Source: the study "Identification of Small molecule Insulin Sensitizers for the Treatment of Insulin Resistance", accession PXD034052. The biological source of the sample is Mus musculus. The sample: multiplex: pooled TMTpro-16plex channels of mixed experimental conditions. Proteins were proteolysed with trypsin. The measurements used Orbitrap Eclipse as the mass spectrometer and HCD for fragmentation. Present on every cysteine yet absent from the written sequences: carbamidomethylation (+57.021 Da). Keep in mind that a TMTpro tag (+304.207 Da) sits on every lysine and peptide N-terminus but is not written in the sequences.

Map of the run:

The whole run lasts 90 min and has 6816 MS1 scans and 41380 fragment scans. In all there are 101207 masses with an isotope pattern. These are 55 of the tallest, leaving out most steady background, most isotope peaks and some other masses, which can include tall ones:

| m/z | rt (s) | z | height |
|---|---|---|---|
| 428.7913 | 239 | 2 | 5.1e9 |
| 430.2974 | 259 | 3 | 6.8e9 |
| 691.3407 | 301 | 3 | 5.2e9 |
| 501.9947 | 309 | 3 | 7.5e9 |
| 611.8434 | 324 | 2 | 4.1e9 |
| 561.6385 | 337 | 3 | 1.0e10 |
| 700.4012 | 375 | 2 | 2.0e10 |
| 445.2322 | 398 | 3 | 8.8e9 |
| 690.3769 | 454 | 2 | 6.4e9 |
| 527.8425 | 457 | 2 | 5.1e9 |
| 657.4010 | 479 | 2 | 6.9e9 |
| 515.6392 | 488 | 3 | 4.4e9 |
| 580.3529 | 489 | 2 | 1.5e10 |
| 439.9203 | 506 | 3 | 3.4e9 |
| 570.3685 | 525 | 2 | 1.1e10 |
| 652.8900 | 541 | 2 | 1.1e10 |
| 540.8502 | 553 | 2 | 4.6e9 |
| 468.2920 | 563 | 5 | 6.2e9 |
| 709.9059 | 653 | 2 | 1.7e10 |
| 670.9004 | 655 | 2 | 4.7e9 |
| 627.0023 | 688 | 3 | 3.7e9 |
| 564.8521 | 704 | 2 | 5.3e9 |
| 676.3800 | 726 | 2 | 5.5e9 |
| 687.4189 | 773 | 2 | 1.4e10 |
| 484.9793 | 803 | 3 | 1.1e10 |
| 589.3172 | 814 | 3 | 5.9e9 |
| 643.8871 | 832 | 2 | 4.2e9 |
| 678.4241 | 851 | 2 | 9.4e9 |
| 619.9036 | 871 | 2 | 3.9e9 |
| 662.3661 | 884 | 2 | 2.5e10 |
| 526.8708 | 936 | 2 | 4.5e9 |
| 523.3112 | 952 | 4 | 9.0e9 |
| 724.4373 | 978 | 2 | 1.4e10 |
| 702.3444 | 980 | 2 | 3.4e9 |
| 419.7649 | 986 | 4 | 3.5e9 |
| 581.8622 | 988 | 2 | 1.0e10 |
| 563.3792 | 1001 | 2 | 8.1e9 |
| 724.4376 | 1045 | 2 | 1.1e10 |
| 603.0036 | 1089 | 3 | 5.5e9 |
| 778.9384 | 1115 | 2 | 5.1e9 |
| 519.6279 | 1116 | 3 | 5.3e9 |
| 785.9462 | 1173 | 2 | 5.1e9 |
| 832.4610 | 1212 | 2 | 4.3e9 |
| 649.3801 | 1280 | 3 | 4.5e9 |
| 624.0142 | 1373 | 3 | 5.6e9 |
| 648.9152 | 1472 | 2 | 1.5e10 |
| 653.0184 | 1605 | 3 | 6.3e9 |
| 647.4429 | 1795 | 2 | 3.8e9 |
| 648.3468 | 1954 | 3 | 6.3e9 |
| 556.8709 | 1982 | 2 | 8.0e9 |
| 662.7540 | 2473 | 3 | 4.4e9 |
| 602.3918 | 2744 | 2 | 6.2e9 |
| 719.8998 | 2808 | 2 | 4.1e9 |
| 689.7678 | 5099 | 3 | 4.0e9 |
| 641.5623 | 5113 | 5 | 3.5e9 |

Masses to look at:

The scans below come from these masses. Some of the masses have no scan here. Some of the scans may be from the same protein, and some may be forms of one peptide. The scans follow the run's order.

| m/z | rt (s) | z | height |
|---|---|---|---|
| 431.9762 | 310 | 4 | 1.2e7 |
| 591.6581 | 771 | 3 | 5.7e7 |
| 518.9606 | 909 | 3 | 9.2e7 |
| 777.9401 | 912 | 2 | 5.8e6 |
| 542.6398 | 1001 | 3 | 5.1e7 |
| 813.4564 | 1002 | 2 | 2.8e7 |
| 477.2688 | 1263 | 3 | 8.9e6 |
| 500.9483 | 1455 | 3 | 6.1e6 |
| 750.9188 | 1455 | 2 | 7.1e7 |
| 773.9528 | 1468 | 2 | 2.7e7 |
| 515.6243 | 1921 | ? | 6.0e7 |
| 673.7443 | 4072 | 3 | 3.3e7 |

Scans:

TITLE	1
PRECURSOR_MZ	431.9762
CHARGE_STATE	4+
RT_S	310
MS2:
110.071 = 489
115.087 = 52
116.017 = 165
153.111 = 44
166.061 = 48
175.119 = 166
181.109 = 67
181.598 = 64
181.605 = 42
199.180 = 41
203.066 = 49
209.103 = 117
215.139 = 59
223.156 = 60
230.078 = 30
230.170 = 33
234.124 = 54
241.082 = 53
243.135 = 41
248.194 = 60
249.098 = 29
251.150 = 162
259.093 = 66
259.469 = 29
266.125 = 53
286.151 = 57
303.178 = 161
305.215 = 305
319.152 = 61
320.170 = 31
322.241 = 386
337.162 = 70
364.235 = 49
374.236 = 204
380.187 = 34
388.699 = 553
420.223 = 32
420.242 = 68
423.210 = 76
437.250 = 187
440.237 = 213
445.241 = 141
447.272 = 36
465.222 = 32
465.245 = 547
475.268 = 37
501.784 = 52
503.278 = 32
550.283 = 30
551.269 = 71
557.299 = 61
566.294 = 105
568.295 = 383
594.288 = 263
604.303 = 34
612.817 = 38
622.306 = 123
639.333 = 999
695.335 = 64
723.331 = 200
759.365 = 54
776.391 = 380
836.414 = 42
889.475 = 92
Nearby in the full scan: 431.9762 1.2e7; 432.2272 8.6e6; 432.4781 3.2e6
Proposed sequence: CEELLHAQHQR
Certainty: 0.99
From: Coiled-coil domain-containing protein 91 (Ccdc91, Q9D8L5)
Marked peaks: 110.07 (immonium H), 175.12 (y1), 181.11 (internal HA-CO), 209.10 (internal HA), 215.14 (internal EL-CO), 223.16 (internal LH-CO), 241.08 (internal EE-H2O), 243.14 (internal EL), 251.15 (internal LH), 259.09 (internal EE), 259.47 (y6^3), 266.13 (internal QH), 286.15 (y2-NH3), 303.18 (y2), 305.22 (intact tag), 320.17 (y5^2), 337.16 (internal HAQ), 364.24 (internal LLH), 380.19 (y6-NH3^2), 388.70 (y6^2), 423.21 (y3-NH3), 437.25 (a1), 440.24 (y3), 445.24 (y7^2), 465.22 (internal AQHQ), 465.25 (b1), 501.78 (y8^2), 550.28 (y4-H2O), 551.27 (y4-NH3), 557.30 (y9-H2O^2), 568.30 (y4), 594.29 (b2), 622.31 (y5-NH3), 639.33 (y5), 695.34 (a3), 723.33 (b3), 759.37 (y6-NH3), 776.39 (y6), 836.41 (b4), 889.48 (y7)

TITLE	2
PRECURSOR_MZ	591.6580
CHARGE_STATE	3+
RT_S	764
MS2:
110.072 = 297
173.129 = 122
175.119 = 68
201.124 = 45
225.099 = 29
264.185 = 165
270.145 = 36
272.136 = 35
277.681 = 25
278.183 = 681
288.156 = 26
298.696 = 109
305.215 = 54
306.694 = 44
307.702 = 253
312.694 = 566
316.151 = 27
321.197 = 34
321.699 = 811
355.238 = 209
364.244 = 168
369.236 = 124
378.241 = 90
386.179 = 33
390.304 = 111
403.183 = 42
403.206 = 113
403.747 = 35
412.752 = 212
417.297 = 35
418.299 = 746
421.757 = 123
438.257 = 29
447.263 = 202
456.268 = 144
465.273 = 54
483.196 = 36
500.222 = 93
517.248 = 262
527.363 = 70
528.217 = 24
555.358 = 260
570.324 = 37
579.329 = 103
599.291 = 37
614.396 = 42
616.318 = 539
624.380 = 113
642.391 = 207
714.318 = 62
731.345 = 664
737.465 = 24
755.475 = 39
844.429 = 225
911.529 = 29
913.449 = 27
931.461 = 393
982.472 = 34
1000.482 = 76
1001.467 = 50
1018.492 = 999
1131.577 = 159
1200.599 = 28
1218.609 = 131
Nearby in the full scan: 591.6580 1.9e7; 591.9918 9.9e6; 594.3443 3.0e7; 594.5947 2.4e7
Proposed sequence: LHSISSIDVNGGNR
Certainty: 0.99
From: Low-density lipoprotein receptor (Ldlr, P35951)
Marked peaks: 110.07 (immonium H), 173.13 (internal SI-CO), 175.12 (y1), 201.12 (internal SI), 225.10 (internal HS), 270.15 (internal SIS-H2O), 272.14 (y2-NH3), 278.18 (b2^2), 288.16 (internal SIS), 305.22 (intact tag), 312.69 (b3-H2O^2), 316.15 (internal SID), 321.70 (b3^2), 369.24 (b4-H2O^2), 378.24 (b4^2), 386.18 (y4-NH3), 390.30 (a1), 403.18 (internal SSID), 403.21 (y4), 412.75 (b5-H2O^2), 418.30 (b1), 421.76 (b5^2), 456.27 (b6-H2O^2), 465.27 (b6^2), 500.22 (y5-NH3), 517.25 (y5), 527.36 (a2), 555.36 (b2), 570.32 (b8-H2O^2), 579.33 (b8^2), 599.29 (y6-NH3), 614.40 (a3), 616.32 (y6), 624.38 (b3-H2O), 642.39 (b3), 714.32 (y7-NH3), 731.35 (y7), 737.47 (b4-H2O), 755.48 (b4), 844.43 (y8), 911.53 (b6-H2O), 913.45 (y9-H2O), 931.46 (y9), 1000.48 (y10-H2O), 1001.47 (y10-NH3), 1018.49 (y10), 1131.58 (y11), 1200.60 (y12-H2O), 1218.61 (y12)

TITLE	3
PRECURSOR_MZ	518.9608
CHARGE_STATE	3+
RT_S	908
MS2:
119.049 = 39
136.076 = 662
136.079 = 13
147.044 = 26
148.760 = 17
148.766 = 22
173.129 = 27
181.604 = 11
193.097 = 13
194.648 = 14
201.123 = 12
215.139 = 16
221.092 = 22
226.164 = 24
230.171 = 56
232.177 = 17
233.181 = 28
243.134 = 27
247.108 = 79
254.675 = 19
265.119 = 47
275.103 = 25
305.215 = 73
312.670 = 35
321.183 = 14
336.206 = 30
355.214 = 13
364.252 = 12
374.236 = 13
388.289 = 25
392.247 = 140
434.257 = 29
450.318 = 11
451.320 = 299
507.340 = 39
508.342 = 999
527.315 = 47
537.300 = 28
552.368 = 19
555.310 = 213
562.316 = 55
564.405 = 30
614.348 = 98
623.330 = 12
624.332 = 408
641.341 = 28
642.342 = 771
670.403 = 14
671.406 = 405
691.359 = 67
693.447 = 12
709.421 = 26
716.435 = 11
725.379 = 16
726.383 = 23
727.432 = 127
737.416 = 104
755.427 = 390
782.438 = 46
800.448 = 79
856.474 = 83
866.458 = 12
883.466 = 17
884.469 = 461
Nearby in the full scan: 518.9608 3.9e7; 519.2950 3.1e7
Proposed sequence: SYSLEYGK
Certainty: 0.99
From: Adenine phosphoribosyltransferase (Aprt, P08030)
Marked peaks: 136.08 (immonium Y), 173.13 (internal SL-CO), 193.10 (internal YG-CO), 201.12 (internal SL), 215.14 (internal LE-CO), 221.09 (internal YG), 226.16 (y1^2), 243.13 (internal LE), 254.68 (y2^2), 305.22 (intact tag), 336.21 (y3^2), 364.25 (a1), 392.25 (b1), 451.32 (y1), 508.34 (y2), 527.32 (a2), 537.30 (b2-H2O), 555.31 (b2), 614.35 (a3), 624.33 (b3-H2O), 642.34 (b3), 671.41 (y3), 727.43 (a4), 737.42 (b4-H2O), 755.43 (b4), 782.44 (y4-H2O), 800.45 (y4), 856.47 (a5), 866.46 (b5-H2O), 884.47 (b5)

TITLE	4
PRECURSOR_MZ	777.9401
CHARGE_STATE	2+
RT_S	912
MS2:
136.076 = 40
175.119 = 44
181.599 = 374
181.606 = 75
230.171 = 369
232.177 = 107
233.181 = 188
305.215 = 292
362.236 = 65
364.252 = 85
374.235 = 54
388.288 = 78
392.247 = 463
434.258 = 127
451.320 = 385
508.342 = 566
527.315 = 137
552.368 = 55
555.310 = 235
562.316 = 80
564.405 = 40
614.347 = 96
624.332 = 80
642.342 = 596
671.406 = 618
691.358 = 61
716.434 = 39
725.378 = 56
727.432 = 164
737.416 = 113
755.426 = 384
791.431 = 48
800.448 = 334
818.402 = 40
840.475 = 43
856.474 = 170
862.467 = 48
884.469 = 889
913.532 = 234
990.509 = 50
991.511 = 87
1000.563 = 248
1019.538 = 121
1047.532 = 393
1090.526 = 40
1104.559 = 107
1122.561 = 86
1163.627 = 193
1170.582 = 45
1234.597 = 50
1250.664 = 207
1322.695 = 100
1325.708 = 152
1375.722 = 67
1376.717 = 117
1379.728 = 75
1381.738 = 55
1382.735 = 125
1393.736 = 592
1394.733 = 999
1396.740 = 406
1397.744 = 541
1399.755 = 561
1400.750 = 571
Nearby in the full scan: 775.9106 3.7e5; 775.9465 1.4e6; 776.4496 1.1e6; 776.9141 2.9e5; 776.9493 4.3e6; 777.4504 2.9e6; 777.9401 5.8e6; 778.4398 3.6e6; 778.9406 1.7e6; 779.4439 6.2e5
Same neutral mass as scan 3, in a different charge state and at about the same time. Recurring here: that scan's b2, b3, b4, b5, y1, y2, y3 and y4.
Proposed sequence: SYSLEYGK
Certainty: 0.99
From: Adenine phosphoribosyltransferase (Aprt, P08030)
Marked peaks: 136.08 (immonium Y), 305.22 (intact tag), 364.25 (a1), 392.25 (b1), 451.32 (y1), 508.34 (y2), 527.32 (a2), 555.31 (b2), 614.35 (a3), 624.33 (b3-H2O), 642.34 (b3), 671.41 (y3), 727.43 (a4), 737.42 (b4-H2O), 755.43 (b4), 800.45 (y4), 856.47 (a5), 884.47 (b5), 913.53 (y5), 1000.56 (y6), 1019.54 (a6), 1047.53 (b6), 1104.56 (b7), 1163.63 (y7)

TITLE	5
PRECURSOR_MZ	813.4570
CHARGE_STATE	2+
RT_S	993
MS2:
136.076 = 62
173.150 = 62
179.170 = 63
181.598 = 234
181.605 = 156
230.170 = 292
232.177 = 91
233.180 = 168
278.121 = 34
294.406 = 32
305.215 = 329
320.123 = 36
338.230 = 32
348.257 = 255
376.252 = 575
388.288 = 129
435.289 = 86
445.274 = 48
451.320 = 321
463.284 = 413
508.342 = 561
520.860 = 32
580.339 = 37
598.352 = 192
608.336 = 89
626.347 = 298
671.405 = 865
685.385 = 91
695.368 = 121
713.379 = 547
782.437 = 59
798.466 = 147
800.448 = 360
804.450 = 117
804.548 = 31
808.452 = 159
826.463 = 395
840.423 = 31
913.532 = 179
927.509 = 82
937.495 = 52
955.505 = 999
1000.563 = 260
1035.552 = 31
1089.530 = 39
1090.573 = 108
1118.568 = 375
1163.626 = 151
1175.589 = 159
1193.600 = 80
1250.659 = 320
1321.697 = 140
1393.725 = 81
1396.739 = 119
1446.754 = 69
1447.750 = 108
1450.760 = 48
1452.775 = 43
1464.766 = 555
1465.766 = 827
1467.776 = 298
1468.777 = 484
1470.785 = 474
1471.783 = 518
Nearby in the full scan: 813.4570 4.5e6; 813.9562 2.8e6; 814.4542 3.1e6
Compared with scan 4, this peptide measures about 71.03 Da heavier. Recurring here: scan 4's y1, y2, y3, y4, y5, y6 and y7. Shifted by that mass: scan 4's b1 to 463.28 (b2 here), b2 to 626.35 (b3 here), b3 to 713.38 (b4 here), b4 to 826.46 (b5 here), b5 to 955.51 (b6 here).
Proposed sequence: ASYSLEYGK
Certainty: 0.99
From: Adenine phosphoribosyltransferase (Aprt, P08030)
Marked peaks: 136.08 (immonium Y), 305.22 (intact tag), 348.26 (a1), 376.25 (b1), 435.29 (a2), 445.27 (b2-H2O), 451.32 (y1), 463.28 (b2), 508.34 (y2), 598.35 (a3), 608.34 (b3-H2O), 626.35 (b3), 671.41 (y3), 685.39 (a4), 695.37 (b4-H2O), 713.38 (b4), 782.44 (y4-H2O), 798.47 (a5), 800.45 (y4), 804.45 (precursor-H2O^2), 808.45 (b5-H2O), 826.46 (b5), 913.53 (y5), 927.51 (a6), 937.50 (b6-H2O), 955.51 (b6), 1000.56 (y6), 1090.57 (a7), 1118.57 (b7), 1163.63 (y7), 1175.59 (b8), 1250.66 (y8)

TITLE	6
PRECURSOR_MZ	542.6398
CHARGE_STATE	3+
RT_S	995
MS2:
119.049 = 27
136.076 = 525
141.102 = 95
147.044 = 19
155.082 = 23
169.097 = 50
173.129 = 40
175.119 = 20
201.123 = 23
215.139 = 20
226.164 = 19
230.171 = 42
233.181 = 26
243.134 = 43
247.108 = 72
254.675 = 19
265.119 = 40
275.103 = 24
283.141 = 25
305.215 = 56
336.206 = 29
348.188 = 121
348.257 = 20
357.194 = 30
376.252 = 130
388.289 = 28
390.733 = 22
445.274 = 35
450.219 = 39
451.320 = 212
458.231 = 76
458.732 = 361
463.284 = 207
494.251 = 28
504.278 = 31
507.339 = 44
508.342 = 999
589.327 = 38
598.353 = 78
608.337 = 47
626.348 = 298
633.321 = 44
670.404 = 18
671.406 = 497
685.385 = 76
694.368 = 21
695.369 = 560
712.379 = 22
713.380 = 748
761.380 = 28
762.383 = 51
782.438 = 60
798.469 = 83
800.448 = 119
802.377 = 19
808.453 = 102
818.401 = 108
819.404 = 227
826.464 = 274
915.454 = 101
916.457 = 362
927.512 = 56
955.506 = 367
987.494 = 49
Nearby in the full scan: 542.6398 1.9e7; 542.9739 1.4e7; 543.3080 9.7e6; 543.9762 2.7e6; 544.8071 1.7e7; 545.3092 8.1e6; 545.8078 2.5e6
The same neutral mass as scan 5, in a different charge state and at about the same time. Shared peaks include scan 5's b3, b4, b5, b6, y1, y2, y3 and y4.
Proposed sequence: ASYSLEYGK
Certainty: 0.99
From: Adenine phosphoribosyltransferase (Aprt, P08030)
Marked peaks: 136.08 (immonium Y), 173.13 (internal SL-CO), 201.12 (internal SL), 215.14 (internal LE-CO), 226.16 (y1^2), 243.13 (internal LE), 254.68 (y2^2), 305.22 (intact tag), 336.21 (y3^2), 348.26 (a1), 376.25 (b1), 445.27 (b2-H2O), 451.32 (y1), 463.28 (b2), 508.34 (y2), 598.35 (a3), 608.34 (b3-H2O), 626.35 (b3), 671.41 (y3), 685.39 (a4), 695.37 (b4-H2O), 713.38 (b4), 782.44 (y4-H2O), 798.47 (a5), 800.45 (y4), 808.45 (b5-H2O), 826.46 (b5), 927.51 (a6), 955.51 (b6)

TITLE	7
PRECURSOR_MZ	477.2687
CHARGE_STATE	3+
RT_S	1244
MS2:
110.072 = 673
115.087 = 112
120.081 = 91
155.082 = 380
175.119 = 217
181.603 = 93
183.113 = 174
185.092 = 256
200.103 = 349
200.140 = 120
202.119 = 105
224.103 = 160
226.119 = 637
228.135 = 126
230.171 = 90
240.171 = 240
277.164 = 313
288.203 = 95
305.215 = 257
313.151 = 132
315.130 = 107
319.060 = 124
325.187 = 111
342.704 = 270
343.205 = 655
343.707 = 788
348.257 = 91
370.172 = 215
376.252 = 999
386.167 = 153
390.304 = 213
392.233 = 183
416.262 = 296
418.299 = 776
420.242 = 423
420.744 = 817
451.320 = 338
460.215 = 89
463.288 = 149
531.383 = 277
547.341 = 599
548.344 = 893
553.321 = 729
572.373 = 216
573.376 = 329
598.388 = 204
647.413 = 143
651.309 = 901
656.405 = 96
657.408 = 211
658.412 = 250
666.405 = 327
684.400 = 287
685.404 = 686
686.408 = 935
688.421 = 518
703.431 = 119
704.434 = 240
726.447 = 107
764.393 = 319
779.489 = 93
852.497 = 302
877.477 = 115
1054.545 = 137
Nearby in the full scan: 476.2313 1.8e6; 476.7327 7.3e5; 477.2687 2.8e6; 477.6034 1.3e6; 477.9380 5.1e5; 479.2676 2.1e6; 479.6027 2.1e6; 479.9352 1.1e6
Proposed sequence: ACDLLHQLR
Certainty: 0.99
From: Adenine phosphoribosyltransferase (Aprt, P08030)
Marked peaks: 110.07 (immonium H), 175.12 (y1), 277.16 (y4^2), 288.20 (y2), 305.22 (intact tag), 348.26 (a1), 376.25 (b1), 416.26 (y3), 553.32 (y4), 651.31 (b3), 666.41 (y5), 764.39 (b4), 779.49 (y6), 877.48 (b5), 1054.55 (y8)

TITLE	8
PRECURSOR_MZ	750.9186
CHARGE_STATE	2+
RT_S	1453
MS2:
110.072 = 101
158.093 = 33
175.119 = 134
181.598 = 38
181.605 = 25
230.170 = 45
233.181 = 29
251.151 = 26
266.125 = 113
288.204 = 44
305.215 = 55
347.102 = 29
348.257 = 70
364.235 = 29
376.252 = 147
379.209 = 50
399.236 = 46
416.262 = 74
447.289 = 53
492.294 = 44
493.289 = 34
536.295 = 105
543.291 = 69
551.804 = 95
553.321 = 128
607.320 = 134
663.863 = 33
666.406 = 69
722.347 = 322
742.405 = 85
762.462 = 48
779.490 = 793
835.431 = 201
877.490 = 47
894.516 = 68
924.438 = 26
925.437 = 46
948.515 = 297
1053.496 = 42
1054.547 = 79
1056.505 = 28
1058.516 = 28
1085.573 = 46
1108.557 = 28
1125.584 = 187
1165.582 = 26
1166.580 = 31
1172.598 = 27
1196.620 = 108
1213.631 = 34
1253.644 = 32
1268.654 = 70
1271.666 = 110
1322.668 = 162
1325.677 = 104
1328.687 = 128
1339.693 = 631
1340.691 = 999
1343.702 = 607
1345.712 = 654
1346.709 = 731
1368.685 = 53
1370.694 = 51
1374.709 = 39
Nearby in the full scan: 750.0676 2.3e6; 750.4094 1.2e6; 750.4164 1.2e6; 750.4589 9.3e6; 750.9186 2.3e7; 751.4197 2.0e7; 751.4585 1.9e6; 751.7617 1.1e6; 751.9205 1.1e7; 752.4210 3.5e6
Relative to scan 7, the neutral mass is about 71.04 Da heavier. The peaks in common include scan 7's b1, y1, y2, y3, y4, y5, y6 and y8. Shifted by that mass: that scan's b3 to 722.35 (b4 here), b4 to 835.43 (b5 here), b5 to 948.52 (b6 here).
Proposed sequence: AACDLLHQLR
Certainty: 0.99
From: Adenine phosphoribosyltransferase (Aprt, P08030)
Marked peaks: 110.07 (immonium H), 158.09 (y1-NH3), 175.12 (y1), 251.15 (internal LH), 266.13 (internal HQ), 288.20 (y2), 305.22 (intact tag), 347.10 (internal ACD), 348.26 (a1), 364.24 (internal LLH), 376.25 (b1), 379.21 (internal LHQ), 399.24 (y3-NH3), 416.26 (y3), 447.29 (b2), 492.29 (internal LLHQ), 536.30 (y4-NH3), 543.29 (b7^2), 553.32 (y4), 607.32 (b3), 663.86 (b9^2), 666.41 (y5), 722.35 (b4), 742.41 (precursor-NH3^2), 762.46 (y6-NH3), 779.49 (y6), 835.43 (b5), 877.49 (y7-NH3), 894.52 (y7), 948.52 (b6), 1054.55 (y8), 1085.57 (b7), 1108.56 (y9-NH3), 1125.58 (y9), 1213.63 (b8)

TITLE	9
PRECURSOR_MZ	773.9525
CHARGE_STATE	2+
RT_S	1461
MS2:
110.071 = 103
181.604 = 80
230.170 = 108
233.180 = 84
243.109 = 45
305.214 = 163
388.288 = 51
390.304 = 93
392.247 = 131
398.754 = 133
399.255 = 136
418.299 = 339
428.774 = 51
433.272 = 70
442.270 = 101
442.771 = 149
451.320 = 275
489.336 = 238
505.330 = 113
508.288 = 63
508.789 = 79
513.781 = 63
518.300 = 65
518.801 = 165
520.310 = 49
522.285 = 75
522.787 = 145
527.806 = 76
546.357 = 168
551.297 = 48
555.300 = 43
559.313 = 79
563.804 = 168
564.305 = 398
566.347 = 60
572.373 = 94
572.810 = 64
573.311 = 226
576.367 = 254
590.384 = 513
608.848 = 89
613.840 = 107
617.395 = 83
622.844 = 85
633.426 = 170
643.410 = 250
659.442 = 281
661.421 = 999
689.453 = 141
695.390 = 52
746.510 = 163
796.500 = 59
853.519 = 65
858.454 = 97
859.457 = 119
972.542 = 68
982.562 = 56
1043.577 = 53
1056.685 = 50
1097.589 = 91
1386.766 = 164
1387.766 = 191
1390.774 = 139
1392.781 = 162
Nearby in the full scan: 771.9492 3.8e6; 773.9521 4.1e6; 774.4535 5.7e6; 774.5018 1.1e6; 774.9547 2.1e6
Proposed sequence: SLAIYEDK
Certainty: 0.90
From: Low-density lipoprotein receptor (Ldlr, P35951)
Marked peaks: 305.21 (intact tag), 392.25 (b1), 451.32 (y1), 505.33 (b2), 566.35 (y2), 576.37 (b3), 689.45 (b4), 695.39 (y3), 858.45 (y4)

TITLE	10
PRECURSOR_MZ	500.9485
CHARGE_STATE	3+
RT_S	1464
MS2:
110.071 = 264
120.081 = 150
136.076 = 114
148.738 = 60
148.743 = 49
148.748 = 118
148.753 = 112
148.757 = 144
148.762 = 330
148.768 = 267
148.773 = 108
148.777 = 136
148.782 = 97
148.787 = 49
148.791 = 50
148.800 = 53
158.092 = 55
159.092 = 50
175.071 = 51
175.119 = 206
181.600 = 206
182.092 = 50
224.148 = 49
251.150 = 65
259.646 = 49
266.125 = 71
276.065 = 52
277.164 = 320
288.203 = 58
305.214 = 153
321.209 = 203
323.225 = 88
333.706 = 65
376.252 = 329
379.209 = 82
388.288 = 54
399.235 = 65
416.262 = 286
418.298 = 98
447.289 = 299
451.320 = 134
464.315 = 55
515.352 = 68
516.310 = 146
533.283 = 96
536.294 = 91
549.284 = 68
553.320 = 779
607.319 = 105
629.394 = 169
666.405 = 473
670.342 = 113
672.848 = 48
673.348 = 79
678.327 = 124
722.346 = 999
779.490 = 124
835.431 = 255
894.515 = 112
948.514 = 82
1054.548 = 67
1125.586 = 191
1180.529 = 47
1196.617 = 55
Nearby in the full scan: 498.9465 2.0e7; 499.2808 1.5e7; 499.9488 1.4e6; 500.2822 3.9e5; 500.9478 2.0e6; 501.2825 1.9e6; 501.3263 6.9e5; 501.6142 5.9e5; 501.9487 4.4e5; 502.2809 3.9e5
Same neutral mass as scan 8, at another charge and at about the same time. Recurring here: scan 8's y2, y3, y4, y5, y6, y7, y8 and y9.
Proposed sequence: AACDLLHQLR
Certainty: 0.99
From: Adenine phosphoribosyltransferase (Aprt, P08030)
Marked peaks: 110.07 (immonium H), 158.09 (y1-NH3), 175.12 (y1), 251.15 (internal LH), 266.13 (internal HQ), 276.07 (internal CD), 277.16 (y4^2), 288.20 (y2), 305.21 (intact tag), 333.71 (y5^2), 376.25 (b1), 379.21 (internal LHQ), 399.24 (y3-NH3), 416.26 (y3), 447.29 (b2), 536.29 (y4-NH3), 553.32 (y4), 607.32 (b3), 666.41 (y5), 722.35 (b4), 779.49 (y6), 835.43 (b5), 894.52 (y7), 948.51 (b6), 1054.55 (y8), 1125.59 (y9)

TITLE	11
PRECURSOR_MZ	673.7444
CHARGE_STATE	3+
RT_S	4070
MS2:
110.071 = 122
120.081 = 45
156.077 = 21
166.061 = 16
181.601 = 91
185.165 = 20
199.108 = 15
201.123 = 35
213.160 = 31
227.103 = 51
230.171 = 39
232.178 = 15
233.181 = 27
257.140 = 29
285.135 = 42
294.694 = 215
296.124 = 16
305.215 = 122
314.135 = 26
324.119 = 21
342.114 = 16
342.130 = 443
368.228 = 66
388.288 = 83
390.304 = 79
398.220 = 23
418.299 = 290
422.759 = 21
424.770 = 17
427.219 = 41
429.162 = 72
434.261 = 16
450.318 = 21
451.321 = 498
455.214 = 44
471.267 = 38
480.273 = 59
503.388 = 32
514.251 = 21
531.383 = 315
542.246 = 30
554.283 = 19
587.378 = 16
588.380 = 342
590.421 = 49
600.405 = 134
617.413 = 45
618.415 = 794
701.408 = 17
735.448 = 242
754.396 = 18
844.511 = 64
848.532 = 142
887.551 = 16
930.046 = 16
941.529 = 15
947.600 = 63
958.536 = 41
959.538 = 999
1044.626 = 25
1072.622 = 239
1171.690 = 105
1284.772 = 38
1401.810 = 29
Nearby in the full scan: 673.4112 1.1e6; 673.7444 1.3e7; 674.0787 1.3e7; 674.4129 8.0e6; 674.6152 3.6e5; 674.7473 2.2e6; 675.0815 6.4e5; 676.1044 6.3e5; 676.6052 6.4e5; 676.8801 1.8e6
Proposed sequence: LLSPEDIVLFHK
Certainty: 0.99
From: Low-density lipoprotein receptor (Ldlr, P35951)
Marked peaks: 110.07 (immonium H), 120.08 (immonium F), 185.17 (internal IV-CO), 199.11 (internal PE-CO), 201.12 (internal LS), 213.16 (internal IV), 227.10 (internal PE), 257.14 (internal FH-CO), 285.14 (internal FH), 294.69 (y2^2), 296.12 (internal SPE-H2O), 305.22 (intact tag), 314.14 (internal SPE), 324.12 (internal PED-H2O), 342.13 (internal PED), 368.23 (y3^2), 390.30 (a1), 398.22 (internal LFH), 418.30 (b1), 424.77 (y4^2), 427.22 (internal LSPE), 429.16 (internal SPED), 451.32 (y1), 455.21 (internal PEDI), 503.39 (a2), 531.38 (b2), 554.28 (internal PEDIV), 588.38 (y2), 590.42 (a3), 600.41 (b3-H2O), 618.42 (b3), 701.41 (y9^2), 735.45 (y3), 844.51 (b5), 848.53 (y4), 941.53 (b6-H2O), 947.60 (y5), 959.54 (b6), 1044.63 (a7), 1072.62 (b7), 1171.69 (b8), 1284.77 (b9), 1401.81 (y9)

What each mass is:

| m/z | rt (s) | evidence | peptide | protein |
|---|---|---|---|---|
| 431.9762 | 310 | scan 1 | CEELLHAQHQR | Ccdc91 |
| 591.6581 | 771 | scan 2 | LHSISSIDVNGGNR | Ldlr |
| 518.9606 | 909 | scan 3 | SYSLEYGK | Aprt |
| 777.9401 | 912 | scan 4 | SYSLEYGK | Aprt |
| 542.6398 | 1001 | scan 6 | ASYSLEYGK | Aprt |
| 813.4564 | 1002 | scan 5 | ASYSLEYGK | Aprt |
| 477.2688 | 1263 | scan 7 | ACDLLHQLR | Aprt |
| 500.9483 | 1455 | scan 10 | AACDLLHQLR | Aprt |
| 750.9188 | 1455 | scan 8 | AACDLLHQLR | Aprt |
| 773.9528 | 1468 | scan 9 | SLAIYEDK | Ldlr |
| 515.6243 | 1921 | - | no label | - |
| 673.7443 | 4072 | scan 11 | LLSPEDIVLFHK | Ldlr |

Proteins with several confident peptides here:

- Scans 2, 9 and 11: 3 peptides of Low-density lipoprotein receptor (Ldlr, P35951). These scans cover residues 582-595, 610-617 and 646-657 of its 862 residues.
- Scans 3, 4, 5, 6, 7, 8 and 10: 4 peptides of Adenine phosphoribosyltransferase (Aprt, P08030). These scans cover residues 99-107 and 138-147 of its 180 residues.